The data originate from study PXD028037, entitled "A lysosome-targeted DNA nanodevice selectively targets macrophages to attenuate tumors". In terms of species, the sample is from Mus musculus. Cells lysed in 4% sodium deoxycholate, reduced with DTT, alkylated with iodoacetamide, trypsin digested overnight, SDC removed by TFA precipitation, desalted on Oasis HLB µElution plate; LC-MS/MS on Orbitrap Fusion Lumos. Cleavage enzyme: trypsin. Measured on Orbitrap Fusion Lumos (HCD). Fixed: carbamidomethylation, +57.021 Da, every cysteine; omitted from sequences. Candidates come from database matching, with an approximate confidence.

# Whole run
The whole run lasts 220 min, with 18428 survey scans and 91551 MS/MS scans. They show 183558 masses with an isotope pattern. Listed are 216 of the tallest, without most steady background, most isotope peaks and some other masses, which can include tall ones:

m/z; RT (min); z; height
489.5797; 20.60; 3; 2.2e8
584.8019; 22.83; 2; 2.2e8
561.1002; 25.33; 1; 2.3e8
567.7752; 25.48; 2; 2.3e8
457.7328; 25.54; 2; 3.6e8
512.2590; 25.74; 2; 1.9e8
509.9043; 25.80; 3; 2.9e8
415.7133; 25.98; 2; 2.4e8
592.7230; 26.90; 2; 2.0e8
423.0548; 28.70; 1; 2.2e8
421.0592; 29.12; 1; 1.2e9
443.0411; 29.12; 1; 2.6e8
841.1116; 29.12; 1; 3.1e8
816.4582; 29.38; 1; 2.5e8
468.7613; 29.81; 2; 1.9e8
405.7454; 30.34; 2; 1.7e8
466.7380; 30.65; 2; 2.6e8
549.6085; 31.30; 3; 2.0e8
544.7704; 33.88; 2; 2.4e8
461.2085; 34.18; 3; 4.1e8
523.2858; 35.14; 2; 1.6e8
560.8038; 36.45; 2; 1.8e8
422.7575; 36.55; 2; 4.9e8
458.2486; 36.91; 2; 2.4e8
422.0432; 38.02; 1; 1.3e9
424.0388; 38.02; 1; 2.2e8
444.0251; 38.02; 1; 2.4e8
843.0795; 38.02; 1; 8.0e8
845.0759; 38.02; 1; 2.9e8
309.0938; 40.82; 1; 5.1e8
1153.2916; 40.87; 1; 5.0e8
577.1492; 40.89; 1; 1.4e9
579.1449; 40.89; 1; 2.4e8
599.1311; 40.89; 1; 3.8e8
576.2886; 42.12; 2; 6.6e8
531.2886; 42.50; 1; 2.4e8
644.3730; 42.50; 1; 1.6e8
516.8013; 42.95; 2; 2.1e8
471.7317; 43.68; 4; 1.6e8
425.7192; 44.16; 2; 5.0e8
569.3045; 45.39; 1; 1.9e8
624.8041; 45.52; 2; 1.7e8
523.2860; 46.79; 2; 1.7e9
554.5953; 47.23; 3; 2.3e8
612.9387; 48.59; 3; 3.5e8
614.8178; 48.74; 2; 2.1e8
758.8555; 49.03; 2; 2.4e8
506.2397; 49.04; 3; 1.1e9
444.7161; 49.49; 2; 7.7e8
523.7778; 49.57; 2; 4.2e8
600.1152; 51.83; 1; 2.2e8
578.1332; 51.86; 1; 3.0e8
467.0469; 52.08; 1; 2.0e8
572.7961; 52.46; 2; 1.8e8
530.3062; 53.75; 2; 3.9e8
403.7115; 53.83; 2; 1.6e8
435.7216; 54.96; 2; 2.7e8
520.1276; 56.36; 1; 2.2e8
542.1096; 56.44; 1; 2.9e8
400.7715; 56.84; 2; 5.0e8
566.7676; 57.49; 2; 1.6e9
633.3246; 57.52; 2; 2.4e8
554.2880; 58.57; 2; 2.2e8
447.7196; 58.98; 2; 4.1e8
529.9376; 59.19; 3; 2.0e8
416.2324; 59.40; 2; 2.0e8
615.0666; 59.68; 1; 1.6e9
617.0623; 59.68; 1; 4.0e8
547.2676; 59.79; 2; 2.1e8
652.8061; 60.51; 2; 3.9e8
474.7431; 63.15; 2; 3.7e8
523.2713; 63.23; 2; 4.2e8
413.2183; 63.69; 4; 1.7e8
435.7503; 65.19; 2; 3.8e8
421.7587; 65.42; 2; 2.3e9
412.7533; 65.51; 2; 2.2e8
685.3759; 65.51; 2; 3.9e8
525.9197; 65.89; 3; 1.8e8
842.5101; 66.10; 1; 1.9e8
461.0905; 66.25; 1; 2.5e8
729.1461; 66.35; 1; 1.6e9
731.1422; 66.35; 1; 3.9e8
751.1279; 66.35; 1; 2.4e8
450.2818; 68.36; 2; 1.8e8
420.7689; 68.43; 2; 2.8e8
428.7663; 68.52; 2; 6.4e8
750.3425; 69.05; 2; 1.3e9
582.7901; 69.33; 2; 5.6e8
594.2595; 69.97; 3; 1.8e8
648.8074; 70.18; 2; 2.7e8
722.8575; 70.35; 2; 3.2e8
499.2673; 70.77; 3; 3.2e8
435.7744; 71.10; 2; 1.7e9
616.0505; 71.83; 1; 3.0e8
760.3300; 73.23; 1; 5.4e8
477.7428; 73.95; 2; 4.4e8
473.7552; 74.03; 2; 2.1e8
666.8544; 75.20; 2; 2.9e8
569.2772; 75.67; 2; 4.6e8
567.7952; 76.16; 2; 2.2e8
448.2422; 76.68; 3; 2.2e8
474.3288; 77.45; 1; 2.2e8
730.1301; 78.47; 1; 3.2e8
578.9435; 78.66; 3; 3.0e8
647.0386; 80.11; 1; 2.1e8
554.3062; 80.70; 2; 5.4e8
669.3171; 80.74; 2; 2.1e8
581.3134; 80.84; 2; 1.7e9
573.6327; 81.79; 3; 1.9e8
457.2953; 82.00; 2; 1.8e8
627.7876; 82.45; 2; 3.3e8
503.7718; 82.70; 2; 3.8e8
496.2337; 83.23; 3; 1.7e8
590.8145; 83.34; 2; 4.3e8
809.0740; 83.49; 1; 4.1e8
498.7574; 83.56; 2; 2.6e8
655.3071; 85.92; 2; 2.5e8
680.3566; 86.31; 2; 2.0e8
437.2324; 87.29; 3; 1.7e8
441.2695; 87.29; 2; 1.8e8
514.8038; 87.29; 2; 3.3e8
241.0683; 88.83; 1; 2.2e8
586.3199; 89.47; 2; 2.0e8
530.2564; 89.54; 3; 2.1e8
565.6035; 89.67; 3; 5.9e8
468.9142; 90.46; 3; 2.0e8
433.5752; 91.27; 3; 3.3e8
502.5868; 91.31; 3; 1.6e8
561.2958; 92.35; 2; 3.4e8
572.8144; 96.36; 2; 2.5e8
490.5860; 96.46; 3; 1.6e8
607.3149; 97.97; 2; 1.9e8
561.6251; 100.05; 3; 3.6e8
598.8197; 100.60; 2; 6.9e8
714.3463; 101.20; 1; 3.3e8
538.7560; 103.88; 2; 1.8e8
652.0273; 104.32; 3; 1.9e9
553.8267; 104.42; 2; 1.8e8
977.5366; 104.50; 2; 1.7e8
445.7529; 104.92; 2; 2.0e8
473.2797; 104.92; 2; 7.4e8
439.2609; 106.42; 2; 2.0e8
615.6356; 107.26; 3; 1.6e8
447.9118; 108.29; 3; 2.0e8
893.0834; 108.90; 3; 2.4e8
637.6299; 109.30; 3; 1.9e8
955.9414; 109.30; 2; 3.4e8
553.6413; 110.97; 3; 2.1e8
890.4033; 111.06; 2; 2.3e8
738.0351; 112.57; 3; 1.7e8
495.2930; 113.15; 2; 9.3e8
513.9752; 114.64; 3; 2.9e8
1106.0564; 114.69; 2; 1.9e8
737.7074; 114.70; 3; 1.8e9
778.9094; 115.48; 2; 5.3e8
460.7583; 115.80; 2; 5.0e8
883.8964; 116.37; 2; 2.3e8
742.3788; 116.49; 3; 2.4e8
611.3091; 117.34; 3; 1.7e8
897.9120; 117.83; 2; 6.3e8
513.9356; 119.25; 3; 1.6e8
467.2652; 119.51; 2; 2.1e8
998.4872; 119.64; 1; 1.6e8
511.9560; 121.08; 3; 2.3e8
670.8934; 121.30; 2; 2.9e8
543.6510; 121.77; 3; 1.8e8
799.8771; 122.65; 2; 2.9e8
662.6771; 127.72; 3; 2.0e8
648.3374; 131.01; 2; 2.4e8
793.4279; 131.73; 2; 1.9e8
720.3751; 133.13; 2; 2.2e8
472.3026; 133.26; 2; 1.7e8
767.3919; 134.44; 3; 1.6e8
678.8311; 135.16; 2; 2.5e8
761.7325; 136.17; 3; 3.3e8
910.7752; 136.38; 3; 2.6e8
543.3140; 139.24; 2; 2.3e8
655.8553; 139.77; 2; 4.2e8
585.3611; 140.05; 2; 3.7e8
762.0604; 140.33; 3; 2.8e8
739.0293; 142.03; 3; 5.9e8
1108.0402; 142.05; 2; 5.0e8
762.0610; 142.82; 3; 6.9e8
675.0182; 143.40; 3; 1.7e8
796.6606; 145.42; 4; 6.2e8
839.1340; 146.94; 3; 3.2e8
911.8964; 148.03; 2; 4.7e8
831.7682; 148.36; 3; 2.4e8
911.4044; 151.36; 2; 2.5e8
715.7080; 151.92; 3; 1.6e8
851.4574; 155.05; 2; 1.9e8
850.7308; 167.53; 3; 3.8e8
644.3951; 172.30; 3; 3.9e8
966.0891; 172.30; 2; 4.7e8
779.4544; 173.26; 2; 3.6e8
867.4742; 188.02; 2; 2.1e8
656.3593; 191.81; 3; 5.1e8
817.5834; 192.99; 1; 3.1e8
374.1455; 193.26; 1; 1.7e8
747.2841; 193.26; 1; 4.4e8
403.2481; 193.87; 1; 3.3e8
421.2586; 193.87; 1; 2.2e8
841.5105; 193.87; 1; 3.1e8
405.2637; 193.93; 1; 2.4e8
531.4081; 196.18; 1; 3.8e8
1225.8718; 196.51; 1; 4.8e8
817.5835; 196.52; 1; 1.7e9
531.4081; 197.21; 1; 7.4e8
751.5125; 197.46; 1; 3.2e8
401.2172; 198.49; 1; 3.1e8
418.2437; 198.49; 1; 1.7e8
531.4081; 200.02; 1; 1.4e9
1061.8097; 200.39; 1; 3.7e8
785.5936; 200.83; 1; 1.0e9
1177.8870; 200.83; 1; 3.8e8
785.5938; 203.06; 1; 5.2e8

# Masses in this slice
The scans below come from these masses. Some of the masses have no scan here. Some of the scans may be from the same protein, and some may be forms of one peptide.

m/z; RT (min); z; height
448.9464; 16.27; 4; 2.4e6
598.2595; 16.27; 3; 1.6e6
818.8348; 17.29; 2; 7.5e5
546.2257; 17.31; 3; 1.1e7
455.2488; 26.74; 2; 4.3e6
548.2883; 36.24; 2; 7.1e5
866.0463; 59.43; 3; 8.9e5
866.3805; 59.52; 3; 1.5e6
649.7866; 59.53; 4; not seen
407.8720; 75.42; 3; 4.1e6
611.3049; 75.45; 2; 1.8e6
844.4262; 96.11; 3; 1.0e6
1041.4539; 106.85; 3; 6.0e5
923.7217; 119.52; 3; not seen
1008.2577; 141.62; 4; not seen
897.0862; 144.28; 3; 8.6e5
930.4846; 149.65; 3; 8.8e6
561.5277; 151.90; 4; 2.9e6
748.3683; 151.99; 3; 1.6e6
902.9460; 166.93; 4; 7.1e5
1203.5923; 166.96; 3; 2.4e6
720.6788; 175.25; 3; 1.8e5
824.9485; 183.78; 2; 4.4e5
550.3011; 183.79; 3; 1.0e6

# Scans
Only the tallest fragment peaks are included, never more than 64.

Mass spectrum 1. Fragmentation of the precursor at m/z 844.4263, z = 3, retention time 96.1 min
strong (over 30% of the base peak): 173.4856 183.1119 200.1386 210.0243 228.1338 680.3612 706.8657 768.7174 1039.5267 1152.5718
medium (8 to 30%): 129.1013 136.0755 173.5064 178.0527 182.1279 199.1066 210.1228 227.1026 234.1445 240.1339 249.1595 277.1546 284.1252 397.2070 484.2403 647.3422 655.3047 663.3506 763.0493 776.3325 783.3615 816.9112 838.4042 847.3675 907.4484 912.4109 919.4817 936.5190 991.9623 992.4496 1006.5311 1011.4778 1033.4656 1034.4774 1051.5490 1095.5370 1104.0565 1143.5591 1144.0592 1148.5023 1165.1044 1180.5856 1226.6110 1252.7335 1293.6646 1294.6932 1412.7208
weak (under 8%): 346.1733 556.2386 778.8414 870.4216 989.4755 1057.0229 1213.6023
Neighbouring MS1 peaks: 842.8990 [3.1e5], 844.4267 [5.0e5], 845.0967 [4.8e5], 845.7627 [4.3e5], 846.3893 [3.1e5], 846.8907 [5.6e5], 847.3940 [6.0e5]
Fragment annotation: 234.1445 -> y2+, 397.2070 -> y3+, 199.1066 -> y3++, 484.2403 -> y4+, 680.3612 -> y6+, 936.5190 -> y8+, 1051.5490 -> y9+, 1180.5856 -> y10+, 1293.6646 -> y11+, 647.3422 -> y11++, 1039.5267 -> y19++, 1104.0565 -> y20++, 1152.5718 -> y21++, 768.7174 -> y21+++, 228.1338 -> b2+, 655.3047 -> b7+, 783.3615 -> b8+, 129.1013 -> y1-H2O+, 919.4817 -> y8-NH3+, 816.9112 -> y14-NH3++, 1095.5370 -> y20-NH3++, 1143.5591 -> y21-H2O++, 1144.0592 -> y21-NH3++, 210.1228 -> b2-H2O+, 200.1386 -> a2+, 227.1026 -> int PE, 284.1252 -> int PEG, 556.2386 -> int PEGGSQ, 136.0755 -> Imm-Y
Candidate sequences:
  QVPEGGSQVQEVLEDQKPVSYSK, almost certain
Source protein: NADH:ubiquinone oxidoreductase core subunit V3 (Ndufv3, Q3U422)

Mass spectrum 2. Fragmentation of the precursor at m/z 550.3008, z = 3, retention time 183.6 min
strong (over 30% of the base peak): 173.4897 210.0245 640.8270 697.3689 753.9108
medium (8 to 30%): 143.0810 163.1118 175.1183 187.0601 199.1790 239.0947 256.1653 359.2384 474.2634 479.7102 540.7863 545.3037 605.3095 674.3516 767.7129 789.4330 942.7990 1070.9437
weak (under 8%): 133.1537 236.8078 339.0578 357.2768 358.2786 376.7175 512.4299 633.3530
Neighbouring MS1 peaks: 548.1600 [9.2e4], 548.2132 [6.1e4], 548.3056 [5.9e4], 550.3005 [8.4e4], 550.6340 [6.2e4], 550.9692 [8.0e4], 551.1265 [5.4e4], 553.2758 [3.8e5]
Fragment annotation: 175.1183 -> y1+, 359.2384 -> y3+, 474.2634 -> y4+, 545.3037 -> y5+, 540.7863 -> y10++, 605.3095 -> y11++, 640.8270 -> y12++, 697.3689 -> y13++, 753.9108 -> y14++, 789.4330 -> y15++, 143.0810 -> b2+, 256.1653 -> b3+
Candidate sequences:
  AALLAELASLEADALR and a sodium ion in place of a proton (+21.982 Da), position not fixed by the fragments, highly likely
Source protein: UDP-N-acetylhexosamine pyrophosphorylase-like protein 1 (Uap1l1, Q3TW96)

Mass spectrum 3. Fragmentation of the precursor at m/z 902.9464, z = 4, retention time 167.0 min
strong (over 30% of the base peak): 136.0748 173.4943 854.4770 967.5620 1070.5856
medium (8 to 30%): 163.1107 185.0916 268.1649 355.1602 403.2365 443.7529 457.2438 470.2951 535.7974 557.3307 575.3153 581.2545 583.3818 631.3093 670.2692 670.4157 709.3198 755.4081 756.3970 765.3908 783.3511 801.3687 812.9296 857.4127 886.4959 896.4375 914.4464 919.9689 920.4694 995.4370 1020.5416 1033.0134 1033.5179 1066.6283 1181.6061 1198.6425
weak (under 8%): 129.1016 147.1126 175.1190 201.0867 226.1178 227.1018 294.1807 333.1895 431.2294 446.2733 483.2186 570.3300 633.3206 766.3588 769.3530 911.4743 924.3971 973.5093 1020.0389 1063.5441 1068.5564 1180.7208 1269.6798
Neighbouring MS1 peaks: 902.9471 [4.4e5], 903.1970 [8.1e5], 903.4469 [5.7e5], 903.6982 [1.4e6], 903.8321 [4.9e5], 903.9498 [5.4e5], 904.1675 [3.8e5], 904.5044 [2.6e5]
Fragment annotation: 175.1190 -> y1+, 333.1895 -> y3+, 446.2733 -> y4+, 575.3153 -> y5+, 886.4959 -> y8+, 443.7529 -> y8++, 1070.5856 -> y10+, 535.7974 -> y10++, 1198.6425 -> y12+, 1269.6798 -> y13+, 919.9689 -> y19++, 1033.0134 -> y21++, 801.3687 -> b8+, 914.4464 -> b9+, 1181.6061 -> b12+, 670.2692 -> b7-H2O+, 783.3511 -> b8-H2O+, 896.4375 -> b9-H2O+, 185.0916 -> int PS, 201.0867 -> int AE, 226.1178 -> int PQ, 227.1018 -> int EP, 268.1649 -> int PLG, 355.1602 -> int EPQ, 431.2294 -> int PLGY, 483.2186 -> int PQEGA, 581.2545 -> int PEPQE, 631.3093 -> int PLGYAE, 136.0748 -> Imm-Y, 920.4694 -> y19++ isotope
Candidate sequences:
  EGSLGDELLPLGYAEPEPQEGASAGAPSPTLELASR, highly likely
Source protein: BTB/POZ domain-containing protein KCTD12 (Kctd12, Q6WVG3)

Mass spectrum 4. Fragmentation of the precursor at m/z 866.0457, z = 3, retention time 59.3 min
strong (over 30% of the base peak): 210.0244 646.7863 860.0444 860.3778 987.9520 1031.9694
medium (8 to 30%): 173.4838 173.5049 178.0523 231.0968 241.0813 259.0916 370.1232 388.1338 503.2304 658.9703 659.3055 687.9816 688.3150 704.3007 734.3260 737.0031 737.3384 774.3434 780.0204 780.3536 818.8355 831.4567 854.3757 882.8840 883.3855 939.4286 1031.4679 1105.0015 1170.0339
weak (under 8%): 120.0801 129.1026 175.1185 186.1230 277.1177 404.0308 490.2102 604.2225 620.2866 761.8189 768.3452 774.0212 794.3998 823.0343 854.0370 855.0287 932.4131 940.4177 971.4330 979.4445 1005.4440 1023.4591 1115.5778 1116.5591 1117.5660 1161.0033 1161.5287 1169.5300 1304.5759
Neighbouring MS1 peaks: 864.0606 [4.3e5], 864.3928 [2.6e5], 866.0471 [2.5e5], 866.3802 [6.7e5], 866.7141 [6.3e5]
Fragment annotation: 175.1185 -> y1+, 620.2866 -> y5+, 734.3260 -> y6+, 1005.4440 -> y8+, 503.2304 -> y8++, 646.7863 -> y11++, 704.3007 -> y12++, 761.8189 -> y13++, 818.8355 -> y14++, 882.8840 -> y15++, 939.4286 -> y16++, 987.9520 -> y17++, 1031.4679 -> y18++, 1105.0015 -> y19++, 737.0031 -> y19+++, 1169.5300 -> y20++, 780.0204 -> y20+++, 823.0343 -> y21+++, 259.0916 -> b2+, 388.1338 -> b3+, 1304.5759 -> b11+, 979.4445 -> y17-NH3++, 1161.0033 -> y20-NH3++, 241.0813 -> b2-H2O+, 370.1232 -> b3-H2O+, 604.2225 -> b5-H2O+, 231.0968 -> a2+, 860.0444 -> precursor-H2O+++, 860.3778 -> precursor-NH3+++, 277.1177 -> int EF, 120.0801 -> Imm-F, 737.3384 -> y19+++ isotope, 780.3536 -> y20+++ isotope, 883.3855 -> y15++ isotope, 1031.9694 -> y18++ isotope, 1170.0339 -> y20++ isotope
Candidate sequences:
  EEEFSPLKNDDTADRDNPSTCR, almost certain
Source protein: UDP-N-acetylhexosamine pyrophosphorylase-like protein 1 (Uap1l1, Q3TW96)

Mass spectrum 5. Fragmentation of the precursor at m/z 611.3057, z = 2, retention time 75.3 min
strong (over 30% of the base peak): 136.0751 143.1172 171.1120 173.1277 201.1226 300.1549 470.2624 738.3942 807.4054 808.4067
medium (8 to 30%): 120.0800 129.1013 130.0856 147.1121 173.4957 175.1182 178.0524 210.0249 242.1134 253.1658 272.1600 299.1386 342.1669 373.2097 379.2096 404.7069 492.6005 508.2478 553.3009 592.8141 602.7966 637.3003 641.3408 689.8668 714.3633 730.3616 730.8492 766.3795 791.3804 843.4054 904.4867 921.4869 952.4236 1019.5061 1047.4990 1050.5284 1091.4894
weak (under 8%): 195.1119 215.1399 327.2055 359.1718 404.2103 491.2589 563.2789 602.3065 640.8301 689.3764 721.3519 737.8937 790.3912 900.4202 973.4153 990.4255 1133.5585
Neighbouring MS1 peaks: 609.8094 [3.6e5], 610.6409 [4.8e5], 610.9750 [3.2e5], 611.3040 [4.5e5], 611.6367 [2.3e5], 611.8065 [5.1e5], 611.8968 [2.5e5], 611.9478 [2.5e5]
Fragment annotation: 175.1182 -> y1+, 379.2096 -> y3+, 508.2478 -> y4+, 637.3003 -> y5+, 952.4236 -> y7+, 714.3633 -> b5+, 843.4054 -> b6+, 900.4202 -> b7+, 1047.4990 -> b8+, 1091.4894 -> y8-NH3+, 253.1658 -> b2-NH3+, 1019.5061 -> a8+, 602.3065 -> precursor-H2O++, 602.7966 -> precursor-NH3++, 120.0800 -> Imm-F
Candidate sequences:
  LRWEEEGFR, almost certain
Source protein: UDP-N-acetylhexosamine pyrophosphorylase-like protein 1 (Uap1l1, Q3TW96)

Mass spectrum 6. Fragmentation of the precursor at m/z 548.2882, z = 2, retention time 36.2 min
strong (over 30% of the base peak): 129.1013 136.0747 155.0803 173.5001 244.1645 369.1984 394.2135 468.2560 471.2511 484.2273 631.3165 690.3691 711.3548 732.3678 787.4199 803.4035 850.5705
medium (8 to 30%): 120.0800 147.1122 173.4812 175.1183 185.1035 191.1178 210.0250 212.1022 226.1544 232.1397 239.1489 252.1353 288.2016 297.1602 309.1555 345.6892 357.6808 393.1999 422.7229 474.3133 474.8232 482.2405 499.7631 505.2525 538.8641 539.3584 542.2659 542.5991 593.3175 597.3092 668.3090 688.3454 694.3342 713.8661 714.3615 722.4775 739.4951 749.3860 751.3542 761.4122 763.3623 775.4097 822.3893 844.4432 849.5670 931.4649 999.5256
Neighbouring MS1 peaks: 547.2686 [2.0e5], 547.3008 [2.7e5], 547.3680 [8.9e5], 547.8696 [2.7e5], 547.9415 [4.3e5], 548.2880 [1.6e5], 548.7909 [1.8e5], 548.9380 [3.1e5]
Fragment annotation: 175.1183 -> y1+, 593.3175 -> y5+, 297.1602 -> y5++, 690.3691 -> y6+, 345.6892 -> y6++, 787.4199 -> y7+, 394.2135 -> y7++, 844.4432 -> y8+, 422.7229 -> y8++, 471.2511 -> y9++, 499.7631 -> y10++, 155.0803 -> b2+, 252.1353 -> b3+, 309.1555 -> b4+, 212.1022 -> int GPG
Candidate sequences:
  PGPGPPPPHSR, almost certain
Source protein: BTB/POZ domain-containing protein KCTD12 (Kctd12, Q6WVG3)

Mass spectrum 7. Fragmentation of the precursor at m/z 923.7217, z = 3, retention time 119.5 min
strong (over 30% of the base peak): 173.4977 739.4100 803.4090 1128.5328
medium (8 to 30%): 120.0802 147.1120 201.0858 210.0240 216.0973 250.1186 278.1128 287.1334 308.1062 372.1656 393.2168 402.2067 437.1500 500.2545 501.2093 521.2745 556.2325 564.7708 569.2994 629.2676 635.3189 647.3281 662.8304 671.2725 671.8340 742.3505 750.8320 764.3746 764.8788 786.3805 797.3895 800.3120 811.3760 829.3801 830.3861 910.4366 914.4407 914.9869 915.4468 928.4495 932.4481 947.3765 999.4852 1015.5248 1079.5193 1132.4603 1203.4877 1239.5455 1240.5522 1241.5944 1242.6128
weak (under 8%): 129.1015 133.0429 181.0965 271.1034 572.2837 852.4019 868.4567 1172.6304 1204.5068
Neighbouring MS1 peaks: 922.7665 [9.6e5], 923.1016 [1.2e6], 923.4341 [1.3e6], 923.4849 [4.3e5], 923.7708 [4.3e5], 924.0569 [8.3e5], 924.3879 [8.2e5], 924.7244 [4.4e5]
Fragment annotation: 271.1034 -> y2+, 556.2325 -> y5+, 671.2725 -> y6+, 800.3120 -> y7+, 947.3765 -> y8+, 1132.4603 -> y10+, 1203.4877 -> y11+, 750.8320 -> y14++, 278.1128 -> b2+, 250.1186 -> a2+, 120.0802 -> Imm-F
Candidate sequences:
  NYEDGMEVETTPTVAGQFEDADVDH, highly likely
Source protein: Methylosome subunit pICln (Clns1a, Q923F1)
Likely also present: AYHEQLSVAEITNACFEPANQM(ox)VK [z=3] - 147.1120 -> y1+, 372.1656 -> b3+, 393.2168 -> y3+, 501.2093 -> b4+, 521.2745 -> y4+, 629.2676 -> b5+, 635.3189 -> y5+, 742.3505 -> b6+, 803.4090 -> y7+, 829.3801 -> b7+, 928.4495 -> b8+, 932.4481 -> y8+, 999.4852 -> b9+, 1079.5193 -> y9+, 1128.5328 -> b10+, 1239.5455 -> y10+

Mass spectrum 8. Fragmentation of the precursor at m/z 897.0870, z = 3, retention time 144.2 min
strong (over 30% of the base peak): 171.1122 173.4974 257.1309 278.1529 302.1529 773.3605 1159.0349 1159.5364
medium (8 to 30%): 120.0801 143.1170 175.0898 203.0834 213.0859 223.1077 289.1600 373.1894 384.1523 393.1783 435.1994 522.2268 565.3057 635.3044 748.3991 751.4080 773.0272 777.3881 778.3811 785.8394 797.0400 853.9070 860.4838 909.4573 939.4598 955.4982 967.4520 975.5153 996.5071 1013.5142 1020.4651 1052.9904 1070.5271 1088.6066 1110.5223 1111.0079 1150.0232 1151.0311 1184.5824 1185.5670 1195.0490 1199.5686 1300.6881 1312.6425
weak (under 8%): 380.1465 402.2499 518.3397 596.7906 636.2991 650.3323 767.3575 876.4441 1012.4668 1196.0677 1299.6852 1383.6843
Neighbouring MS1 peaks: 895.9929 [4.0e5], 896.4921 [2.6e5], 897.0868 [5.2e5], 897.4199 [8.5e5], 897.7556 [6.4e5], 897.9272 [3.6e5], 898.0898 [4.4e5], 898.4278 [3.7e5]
Fragment annotation: 278.1529 -> y2+, 393.1783 -> y3+, 522.2268 -> y4+, 635.3044 -> y5+, 748.3991 -> y6+, 876.4441 -> y7+, 1013.5142 -> y8+, 1199.5686 -> y10+, 1312.6425 -> y11+, 1383.6843 -> y12+, 853.9070 -> y14++, 967.4520 -> y17++, 1052.9904 -> y19++, 1110.5223 -> y20++, 1159.0349 -> y21++, 171.1122 -> b2+, 302.1529 -> b3+, 373.1894 -> b4+, 1150.0232 -> y21-H2O++, 1185.5670 -> y22-H2O++, 143.1170 -> a2+, 384.1523 -> int PDGN, 1159.5364 -> y21++ isotope
Candidate sequences:
  VAMAPDGNGGLYCALADHQILEDMK, almost certain
Source protein: UDP-N-acetylhexosamine pyrophosphorylase-like protein 1 (Uap1l1, Q3TW96)

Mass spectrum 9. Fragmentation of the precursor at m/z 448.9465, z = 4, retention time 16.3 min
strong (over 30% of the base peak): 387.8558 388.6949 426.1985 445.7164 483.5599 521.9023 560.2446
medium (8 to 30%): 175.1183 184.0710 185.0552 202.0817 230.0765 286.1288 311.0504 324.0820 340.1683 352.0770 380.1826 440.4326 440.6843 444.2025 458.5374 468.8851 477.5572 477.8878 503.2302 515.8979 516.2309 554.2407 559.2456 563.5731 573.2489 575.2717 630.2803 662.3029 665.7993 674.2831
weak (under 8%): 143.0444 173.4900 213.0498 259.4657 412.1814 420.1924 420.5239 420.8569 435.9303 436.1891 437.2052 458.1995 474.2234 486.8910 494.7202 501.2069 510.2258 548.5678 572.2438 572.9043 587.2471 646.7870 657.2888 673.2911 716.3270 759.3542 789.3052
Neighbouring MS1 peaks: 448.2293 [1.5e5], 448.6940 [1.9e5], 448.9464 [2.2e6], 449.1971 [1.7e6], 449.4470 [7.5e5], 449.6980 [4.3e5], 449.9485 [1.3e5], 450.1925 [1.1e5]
Fragment annotation: 175.1183 -> y1+, 340.1683 -> y5++, 388.6949 -> y6++, 259.4657 -> y6+++, 445.7164 -> y7++, 503.2302 -> y8++, 387.8558 -> y9+++, 426.1985 -> y10+++, 483.5599 -> y12+++, 521.9023 -> y13+++, 560.2446 -> y14+++, 230.0765 -> b2+, 474.2234 -> y3-NH3+, 575.2717 -> y4-NH3+, 662.3029 -> y5-NH3+, 759.3542 -> y6-NH3+, 380.1826 -> y6-NH3++, 437.2052 -> y7-NH3++, 494.7202 -> y8-NH3++, 630.2803 -> y10-NH3++, 665.7993 -> y11-NH3++, 716.3270 -> y12-NH3++, 213.0498 -> b2-NH3+, 202.0817 -> a2+, 458.1995 -> int ADRD, 501.2069 -> int DRDN
Candidate sequences:
  NDDTADRDNPSTCRR, almost certain
Source protein: UDP-N-acetylhexosamine pyrophosphorylase-like protein 1 (Uap1l1, Q3TW96)

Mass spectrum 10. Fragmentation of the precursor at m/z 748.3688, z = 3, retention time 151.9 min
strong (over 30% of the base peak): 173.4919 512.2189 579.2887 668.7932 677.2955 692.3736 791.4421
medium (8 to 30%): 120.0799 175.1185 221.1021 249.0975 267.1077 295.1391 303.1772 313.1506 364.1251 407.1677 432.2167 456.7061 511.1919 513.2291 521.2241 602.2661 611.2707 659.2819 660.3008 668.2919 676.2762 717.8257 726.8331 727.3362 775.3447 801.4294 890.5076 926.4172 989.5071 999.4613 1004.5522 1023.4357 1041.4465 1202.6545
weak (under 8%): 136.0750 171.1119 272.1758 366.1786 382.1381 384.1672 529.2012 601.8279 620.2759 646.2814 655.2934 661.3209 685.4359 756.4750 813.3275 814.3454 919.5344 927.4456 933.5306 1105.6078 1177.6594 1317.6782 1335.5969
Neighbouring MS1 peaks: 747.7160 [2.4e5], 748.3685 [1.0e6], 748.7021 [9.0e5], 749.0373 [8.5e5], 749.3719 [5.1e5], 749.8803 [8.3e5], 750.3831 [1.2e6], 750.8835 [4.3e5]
Fragment annotation: 175.1185 -> y1+, 303.1772 -> y2+, 432.2167 -> y3+, 579.2887 -> y4+, 692.3736 -> y5+, 791.4421 -> y6+, 890.5076 -> y7+, 1004.5522 -> y8+, 1105.6078 -> y9+, 1202.6545 -> y10+, 601.8279 -> y10++, 1317.6782 -> y11+, 267.1077 -> b2+, 382.1381 -> b3+, 529.2012 -> b4+, 676.2762 -> b5+, 813.3275 -> b6+, 407.1677 -> b6++, 926.4172 -> b7+, 1041.4465 -> b8+, 521.2241 -> b8++, 620.2759 -> b10++, 677.2955 -> b11++, 726.8331 -> b12++, 249.0975 -> b2-H2O+, 364.1251 -> b3-H2O+, 511.1919 -> b4-H2O+, 1023.4357 -> b8-H2O+, 512.2189 -> b8-H2O++, 611.2707 -> b10-H2O++, 668.2919 -> b11-H2O++, 668.7932 -> b11-NH3++, 717.8257 -> b12-H2O++, 295.1391 -> int PTN-H2O, 313.1506 -> int PTN, 366.1786 -> int HLD, 120.0799 -> Imm-F, 727.3362 -> b12++ isotope
Candidate sequences:
  EHDFFHLDPTNVVLFEQR, almost certain
Source protein: UDP-N-acetylhexosamine pyrophosphorylase-like protein 1 (Uap1l1, Q3TW96)

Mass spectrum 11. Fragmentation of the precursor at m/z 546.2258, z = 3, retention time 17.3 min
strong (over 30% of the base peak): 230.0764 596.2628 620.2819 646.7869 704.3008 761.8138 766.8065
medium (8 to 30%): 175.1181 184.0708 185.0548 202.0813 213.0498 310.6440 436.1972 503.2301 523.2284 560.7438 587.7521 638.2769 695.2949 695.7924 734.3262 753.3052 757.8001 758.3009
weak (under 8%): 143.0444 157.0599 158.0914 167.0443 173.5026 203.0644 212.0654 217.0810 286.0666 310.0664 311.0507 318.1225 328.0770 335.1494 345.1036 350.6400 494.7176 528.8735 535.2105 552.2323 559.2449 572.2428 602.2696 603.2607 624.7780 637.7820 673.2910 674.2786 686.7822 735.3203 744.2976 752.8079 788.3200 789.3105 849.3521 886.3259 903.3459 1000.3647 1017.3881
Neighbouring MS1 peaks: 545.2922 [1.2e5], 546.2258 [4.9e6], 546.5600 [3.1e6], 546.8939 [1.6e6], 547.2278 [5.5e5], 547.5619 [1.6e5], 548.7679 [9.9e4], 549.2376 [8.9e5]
Compared with scan 9, the neutral mass is about 156.10 Da lighter. Recurring here: scan 9's b2+ and y1+. Moved by the same mass, divided by the ion's charge: that scan's y6++ to 310.6440 (y5++ here).
Fragment annotation: 175.1181 -> y1+, 335.1494 -> y2+, 436.1972 -> y3+, 523.2284 -> y4+, 620.2819 -> y5+, 310.6440 -> y5++, 734.3262 -> y6+, 849.3521 -> y7+, 503.2301 -> y8++, 560.7438 -> y9++, 596.2628 -> y10++, 646.7869 -> y11++, 704.3008 -> y12++, 761.8138 -> y13++, 230.0764 -> b2+, 345.1036 -> b3+, 788.3200 -> b7+, 903.3459 -> b8+, 1017.3881 -> b9+, 158.0914 -> y1-NH3+, 318.1225 -> y2-NH3+, 602.2696 -> y5-H2O+, 603.2607 -> y5-NH3+, 494.7176 -> y8-NH3++, 552.2323 -> y9-NH3++, 587.7521 -> y10-NH3++, 637.7820 -> y11-H2O++, 638.2769 -> y11-NH3++, 695.2949 -> y12-H2O++, 695.7924 -> y12-NH3++, 752.8079 -> y13-H2O++, 753.3052 -> y13-NH3++, 212.0654 -> b2-H2O+, 213.0498 -> b2-NH3+, 328.0770 -> b3-NH3+, 886.3259 -> b8-NH3+, 1000.3647 -> b9-NH3+, 202.0813 -> a2+, 217.0810 -> int DT
Candidate sequences:
  NDDTADRDNPSTCR, almost certain
Source protein: UDP-N-acetylhexosamine pyrophosphorylase-like protein 1 (Uap1l1, Q3TW96)

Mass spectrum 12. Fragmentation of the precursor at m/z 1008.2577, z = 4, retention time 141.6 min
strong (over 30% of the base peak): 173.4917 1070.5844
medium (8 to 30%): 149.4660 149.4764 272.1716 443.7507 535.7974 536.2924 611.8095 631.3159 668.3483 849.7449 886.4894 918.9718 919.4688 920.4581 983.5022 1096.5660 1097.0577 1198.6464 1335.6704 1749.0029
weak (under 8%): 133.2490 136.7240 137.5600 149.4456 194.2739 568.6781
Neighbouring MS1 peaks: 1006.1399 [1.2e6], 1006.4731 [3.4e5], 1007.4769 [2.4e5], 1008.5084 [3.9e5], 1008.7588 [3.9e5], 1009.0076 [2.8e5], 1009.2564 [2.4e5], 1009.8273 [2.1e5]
Against scan 3, this peptide measures about 421.25 Da heavier. The peaks in common include that scan's y8+, y8++, y10+, y10++ and y12+. Shifted by that mass: scan 3's b9+ to 1335.6704 (b13+ here).
Fragment annotation: 886.4894 -> y8+, 443.7507 -> y8++, 1070.5844 -> y10+, 535.7974 -> y10++, 1198.6464 -> y12+, 611.8095 -> b12++, 1335.6704 -> b13+, 668.3483 -> b13++, 918.9718 -> b18++, 983.5022 -> b19++, 1096.5660 -> b21++, 919.4688 -> b18++ isotope
Candidate sequences:
  GVHKEGSLGDELLPLGYAEPEPQEGASAGAPSPTLELASR, about even
Source protein: BTB/POZ domain-containing protein KCTD12 (Kctd12, Q6WVG3), if the peptide is right

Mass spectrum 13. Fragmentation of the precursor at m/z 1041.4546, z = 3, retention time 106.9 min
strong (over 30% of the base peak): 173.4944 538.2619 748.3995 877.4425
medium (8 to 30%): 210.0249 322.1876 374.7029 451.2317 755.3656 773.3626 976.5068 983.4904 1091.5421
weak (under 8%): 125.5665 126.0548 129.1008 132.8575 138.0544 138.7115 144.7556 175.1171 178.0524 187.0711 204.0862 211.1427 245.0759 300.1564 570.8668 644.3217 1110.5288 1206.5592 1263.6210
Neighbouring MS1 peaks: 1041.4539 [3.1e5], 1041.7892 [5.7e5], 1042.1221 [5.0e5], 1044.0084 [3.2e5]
Fragment annotation: 175.1171 -> y1+, 322.1876 -> y2+, 451.2317 -> y3+, 538.2619 -> y4+, 748.3995 -> y6+, 374.7029 -> y6++, 877.4425 -> y7+, 976.5068 -> y8+, 1091.5421 -> y9+, 1206.5592 -> y10+, 300.1564 -> b3+, 644.3217 -> b6+, 773.3626 -> b7+, 983.4904 -> b9+, 755.3656 -> b7-H2O+, 187.0711 -> int GE, 211.1427 -> int PL, 245.0759 -> int DE
Candidate sequences:
  LGEESKEPLSDEDEEDNDDVEPISEFR, almost certain
Source protein: Methylosome subunit pICln (Clns1a, Q923F1)

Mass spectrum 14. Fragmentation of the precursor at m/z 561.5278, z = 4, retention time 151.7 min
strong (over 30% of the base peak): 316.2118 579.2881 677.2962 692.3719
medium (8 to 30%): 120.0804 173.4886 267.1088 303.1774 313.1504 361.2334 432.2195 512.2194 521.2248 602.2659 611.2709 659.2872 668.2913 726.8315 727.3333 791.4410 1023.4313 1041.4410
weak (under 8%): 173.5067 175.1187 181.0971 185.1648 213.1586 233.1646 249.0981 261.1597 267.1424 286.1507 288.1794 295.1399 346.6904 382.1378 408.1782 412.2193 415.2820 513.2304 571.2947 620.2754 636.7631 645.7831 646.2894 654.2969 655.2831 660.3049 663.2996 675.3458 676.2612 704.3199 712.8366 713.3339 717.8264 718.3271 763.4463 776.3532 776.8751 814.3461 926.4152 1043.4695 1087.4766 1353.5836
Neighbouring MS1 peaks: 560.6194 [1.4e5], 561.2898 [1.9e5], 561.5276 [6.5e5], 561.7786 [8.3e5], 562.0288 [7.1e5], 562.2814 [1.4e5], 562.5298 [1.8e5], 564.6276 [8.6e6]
Same neutral mass as scan 10, at another charge and at about the same time. The peaks in common include that scan's b11++, b12++, y1+, y2+, y3+, y4+, y5+ and y6+.
Fragment annotation: 175.1187 -> y1+, 303.1774 -> y2+, 432.2195 -> y3+, 579.2881 -> y4+, 692.3719 -> y5+, 346.6904 -> y5++, 791.4410 -> y6+, 267.1088 -> b2+, 382.1378 -> b3+, 926.4152 -> b7+, 1041.4410 -> b8+, 521.2248 -> b8++, 620.2754 -> b10++, 1353.5836 -> b11+, 677.2962 -> b11++, 726.8315 -> b12++, 286.1507 -> y2-NH3+, 675.3458 -> y5-NH3+, 249.0981 -> b2-H2O+, 1023.4313 -> b8-H2O+, 512.2194 -> b8-H2O++, 611.2709 -> b10-H2O++, 668.2913 -> b11-H2O++, 717.8264 -> b12-H2O++, 185.1648 -> int VL-CO, 213.1586 -> int VL, 233.1646 -> int LF-CO, 261.1597 -> int LF, 295.1399 -> int PTN-H2O, 313.1504 -> int PTN, 412.2193 -> int PTNV, 120.0804 -> Imm-F, 718.3271 -> b12-H2O++ isotope, 727.3333 -> b12++ isotope
Candidate sequences:
  EHDFFHLDPTNVVLFEQR, almost certain
Source protein: UDP-N-acetylhexosamine pyrophosphorylase-like protein 1 (Uap1l1, Q3TW96)

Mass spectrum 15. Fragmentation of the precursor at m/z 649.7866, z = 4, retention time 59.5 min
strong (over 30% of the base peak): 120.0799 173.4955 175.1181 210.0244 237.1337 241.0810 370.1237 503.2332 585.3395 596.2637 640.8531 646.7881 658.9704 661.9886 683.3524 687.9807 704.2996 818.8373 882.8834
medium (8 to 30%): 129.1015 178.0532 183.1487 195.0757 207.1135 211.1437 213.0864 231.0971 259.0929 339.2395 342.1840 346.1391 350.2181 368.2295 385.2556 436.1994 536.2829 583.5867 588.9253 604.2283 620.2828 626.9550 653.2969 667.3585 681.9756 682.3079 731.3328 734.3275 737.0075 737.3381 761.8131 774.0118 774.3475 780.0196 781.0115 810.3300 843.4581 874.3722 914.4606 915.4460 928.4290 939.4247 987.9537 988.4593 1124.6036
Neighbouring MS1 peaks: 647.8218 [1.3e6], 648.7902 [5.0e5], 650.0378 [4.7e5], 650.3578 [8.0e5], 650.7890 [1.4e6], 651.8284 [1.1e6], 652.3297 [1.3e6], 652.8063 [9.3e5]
The same neutral mass as scan 4, in a different charge state and at about the same time. Shared peaks include scan 4's y12++, y13++, y14++, y15++, y16++, y17++, y19+++ and y20+++.
Fragment annotation: 175.1181 -> y1+, 436.1994 -> y3+, 620.2828 -> y5+, 734.3275 -> y6+, 503.2332 -> y8++, 596.2637 -> y10++, 646.7881 -> y11++, 704.2996 -> y12++, 761.8131 -> y13++, 818.8373 -> y14++, 882.8834 -> y15++, 588.9253 -> y15+++, 939.4247 -> y16++, 987.9537 -> y17++, 658.9704 -> y17+++, 687.9807 -> y18+++, 737.0075 -> y19+++, 780.0196 -> y20+++, 259.0929 -> b2+, 810.3300 -> y14-NH3++, 874.3722 -> y15-NH3++, 241.0810 -> b2-H2O+, 370.1237 -> b3-H2O+, 604.2283 -> b5-H2O+, 231.0971 -> a2+, 183.1487 -> int PL-CO, 211.1437 -> int PL, 339.2395 -> int PLK, 120.0799 -> Imm-F, 988.4593 -> y17++ isotope
Candidate sequences:
  EEEFSPLKNDDTADRDNPSTCR, almost certain
Source protein: UDP-N-acetylhexosamine pyrophosphorylase-like protein 1 (Uap1l1, Q3TW96)

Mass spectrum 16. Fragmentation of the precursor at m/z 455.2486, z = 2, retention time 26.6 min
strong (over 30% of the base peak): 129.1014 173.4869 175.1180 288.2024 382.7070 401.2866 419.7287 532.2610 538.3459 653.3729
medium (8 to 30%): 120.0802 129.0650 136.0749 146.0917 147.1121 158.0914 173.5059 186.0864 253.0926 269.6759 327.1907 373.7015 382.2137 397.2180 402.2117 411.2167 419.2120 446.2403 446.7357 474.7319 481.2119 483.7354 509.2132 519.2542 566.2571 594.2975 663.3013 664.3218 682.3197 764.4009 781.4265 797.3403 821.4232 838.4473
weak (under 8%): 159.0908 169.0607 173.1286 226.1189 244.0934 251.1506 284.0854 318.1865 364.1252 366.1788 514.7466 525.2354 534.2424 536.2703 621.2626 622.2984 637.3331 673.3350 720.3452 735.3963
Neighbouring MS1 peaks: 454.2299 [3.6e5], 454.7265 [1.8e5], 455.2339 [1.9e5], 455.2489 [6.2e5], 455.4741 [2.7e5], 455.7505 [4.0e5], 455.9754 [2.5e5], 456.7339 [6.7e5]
Fragment annotation: 175.1180 -> y1+, 288.2024 -> y2+, 401.2866 -> y3+, 538.3459 -> y4+, 269.6759 -> y4++, 653.3729 -> y5+, 327.1907 -> y5++, 781.4265 -> y6+, 838.4473 -> y7+, 419.7287 -> y7++, 129.0650 -> b2+, 509.2132 -> b5+, 622.2984 -> b6+, 158.0914 -> y1-NH3+, 318.1865 -> y5-H2O++, 764.4009 -> y6-NH3+, 382.2137 -> y6-H2O++, 382.7070 -> y6-NH3++, 821.4232 -> y7-NH3+, 411.2167 -> y7-NH3++, 481.2119 -> a5+, 594.2975 -> a6+, 446.2403 -> precursor-H2O++, 446.7357 -> precursor-NH3++, 186.0864 -> int GQ, 244.0934 -> int QD, 251.1506 -> int HL, 253.0926 -> int DH, 366.1788 -> int DHL
Candidate sequences:
  AGQDHLLR, almost certain
Source protein: UDP-N-acetylhexosamine pyrophosphorylase-like protein 1 (Uap1l1, Q3TW96)

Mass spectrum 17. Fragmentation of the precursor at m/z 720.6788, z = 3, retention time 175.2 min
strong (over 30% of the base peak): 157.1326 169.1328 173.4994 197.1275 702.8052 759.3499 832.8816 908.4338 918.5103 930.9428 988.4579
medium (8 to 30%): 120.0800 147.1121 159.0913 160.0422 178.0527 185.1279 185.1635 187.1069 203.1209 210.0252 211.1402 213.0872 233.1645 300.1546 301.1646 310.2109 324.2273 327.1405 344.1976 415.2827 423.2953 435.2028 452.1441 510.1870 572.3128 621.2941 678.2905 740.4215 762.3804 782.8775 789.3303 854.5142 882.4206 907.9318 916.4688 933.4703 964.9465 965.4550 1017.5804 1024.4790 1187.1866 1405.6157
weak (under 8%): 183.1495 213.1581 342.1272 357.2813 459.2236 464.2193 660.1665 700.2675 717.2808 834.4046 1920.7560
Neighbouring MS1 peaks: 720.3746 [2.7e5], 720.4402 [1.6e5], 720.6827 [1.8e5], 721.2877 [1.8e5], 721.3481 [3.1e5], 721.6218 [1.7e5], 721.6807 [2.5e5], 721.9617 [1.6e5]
Fragment annotation: 147.1121 -> y1+, 435.2028 -> y4+, 700.2675 -> y7+, 702.8052 -> y13++, 759.3499 -> y14++, 832.8816 -> y15++, 882.4206 -> y16++, 930.9428 -> y17++, 988.4579 -> y18++, 185.1279 -> b2+, 300.1546 -> b3+, 342.1272 -> y7-NH3++, 157.1326 -> a2+, 344.1976 -> int PVF, 459.2236 -> int DPVF, 120.0800 -> Imm-F
Candidate sequences:
  LADPVFIGFCVLQGADCGAK with a sodium ion in place of a proton (+21.982 Da); the site is not settled, about even
Source protein: UDP-N-acetylhexosamine pyrophosphorylase-like protein 1 (Uap1l1, Q3TW96), if the peptide is right

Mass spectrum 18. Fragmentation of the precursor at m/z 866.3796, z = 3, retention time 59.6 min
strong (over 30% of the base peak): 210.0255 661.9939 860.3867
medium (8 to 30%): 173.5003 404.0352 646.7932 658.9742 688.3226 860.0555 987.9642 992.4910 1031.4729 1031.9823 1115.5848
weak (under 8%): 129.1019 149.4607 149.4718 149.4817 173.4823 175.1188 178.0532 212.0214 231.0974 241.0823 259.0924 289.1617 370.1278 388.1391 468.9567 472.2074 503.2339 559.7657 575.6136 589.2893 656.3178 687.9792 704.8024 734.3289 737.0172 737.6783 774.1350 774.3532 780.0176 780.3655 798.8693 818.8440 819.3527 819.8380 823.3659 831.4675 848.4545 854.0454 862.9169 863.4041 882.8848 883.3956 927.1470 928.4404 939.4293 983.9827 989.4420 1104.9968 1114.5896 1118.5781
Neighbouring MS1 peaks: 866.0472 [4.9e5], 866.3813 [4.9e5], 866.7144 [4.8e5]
Fragment annotation: 175.1188 -> y1+, 734.3289 -> y6+, 503.2339 -> y8++, 646.7932 -> y11++, 818.8440 -> y14++, 882.8848 -> y15++, 939.4293 -> y16++, 987.9642 -> y17++, 1031.4729 -> y18++, 1104.9968 -> y19++, 780.0176 -> y20+++, 259.0924 -> b2+, 388.1391 -> b3+, 241.0823 -> b2-H2O+, 370.1278 -> b3-H2O+, 231.0974 -> a2+, 860.0555 -> precursor-H2O+++, 860.3867 -> precursor-NH3+++, 819.3527 -> y14++ isotope, 1031.9823 -> y18++ isotope
Candidate sequences:
  EEEFSPLKNDDTADRDNPSTCR selected as M+1, almost certain
Source protein: UDP-N-acetylhexosamine pyrophosphorylase-like protein 1 (Uap1l1, Q3TW96)

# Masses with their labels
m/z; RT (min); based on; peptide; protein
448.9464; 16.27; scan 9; NDDTADRDNPSTCRR; Uap1l1
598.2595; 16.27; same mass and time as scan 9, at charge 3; NDDTADRDNPSTCRR; Uap1l1
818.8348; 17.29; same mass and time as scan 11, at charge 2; NDDTADRDNPSTCR; Uap1l1
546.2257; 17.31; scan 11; NDDTADRDNPSTCR; Uap1l1
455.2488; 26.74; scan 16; AGQDHLLR; Uap1l1
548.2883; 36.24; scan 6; PGPGPPPPHSR; Kctd12
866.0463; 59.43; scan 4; EEEFSPLKNDDTADRDNPSTCR; Uap1l1
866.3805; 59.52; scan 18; EEEFSPLKNDDTADRDNPSTCR selected as M+1; Uap1l1
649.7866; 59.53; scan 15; EEEFSPLKNDDTADRDNPSTCR; Uap1l1
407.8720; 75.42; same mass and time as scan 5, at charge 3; LRWEEEGFR; Uap1l1
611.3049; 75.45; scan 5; LRWEEEGFR; Uap1l1
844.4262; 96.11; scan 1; QVPEGGSQVQEVLEDQKPVSYSK; Ndufv3
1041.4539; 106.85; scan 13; LGEESKEPLSDEDEEDNDDVEPISEFR; Clns1a
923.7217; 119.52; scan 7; NYEDGMEVETTPTVAGQFEDADVDH; Clns1a
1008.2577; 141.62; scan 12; GVHKEGSLGDELLPLGYAEPEPQEGASAGAPSPTLELASR (uncertain); Kctd12, if the peptide is right
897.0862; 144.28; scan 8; VAMAPDGNGGLYCALADHQILEDMK; Uap1l1
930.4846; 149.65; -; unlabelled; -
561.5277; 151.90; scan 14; EHDFFHLDPTNVVLFEQR; Uap1l1
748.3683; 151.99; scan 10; EHDFFHLDPTNVVLFEQR; Uap1l1
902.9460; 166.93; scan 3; EGSLGDELLPLGYAEPEPQEGASAGAPSPTLELASR; Kctd12
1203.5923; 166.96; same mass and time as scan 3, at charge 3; EGSLGDELLPLGYAEPEPQEGASAGAPSPTLELASR; Kctd12
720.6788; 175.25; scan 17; LADPVFIGFCVLQGADCGAK, carrying a sodium ion in place of a proton (+21.982 Da) at an undetermined site (only a guess); Uap1l1, if the peptide is right
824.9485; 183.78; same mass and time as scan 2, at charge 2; AALLAELASLEADALR + a sodium ion in place of a proton (+21.982 Da) (site open); Uap1l1
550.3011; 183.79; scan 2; AALLAELASLEADALR, carrying a sodium ion in place of a proton (+21.982 Da) at an undetermined site; Uap1l1

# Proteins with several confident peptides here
- Scans 2, 4, 5, 8, 9, 10, 11, 14, 15, 16 and 18: 8 peptides of UDP-N-acetylhexosamine pyrophosphorylase-like protein 1 (Uap1l1, Q3TW96). These scans cover residues 14-21, 32-47, 91-99, 183-200, 219-243 and 403-425 of its 507 residues. Scan 17 may belong here too.
- Scans 3 and 6: 2 peptides of BTB/POZ domain-containing protein KCTD12 (Kctd12, Q6WVG3). These scans cover residues 135-145 and 151-186 of its 327 residues. Scan 12 may belong here too.
- Scans 7 and 13: 2 peptides of Methylosome subunit pICln (Clns1a, Q923F1). These scans cover residues 91-117 and 217-241 of its 241 residues.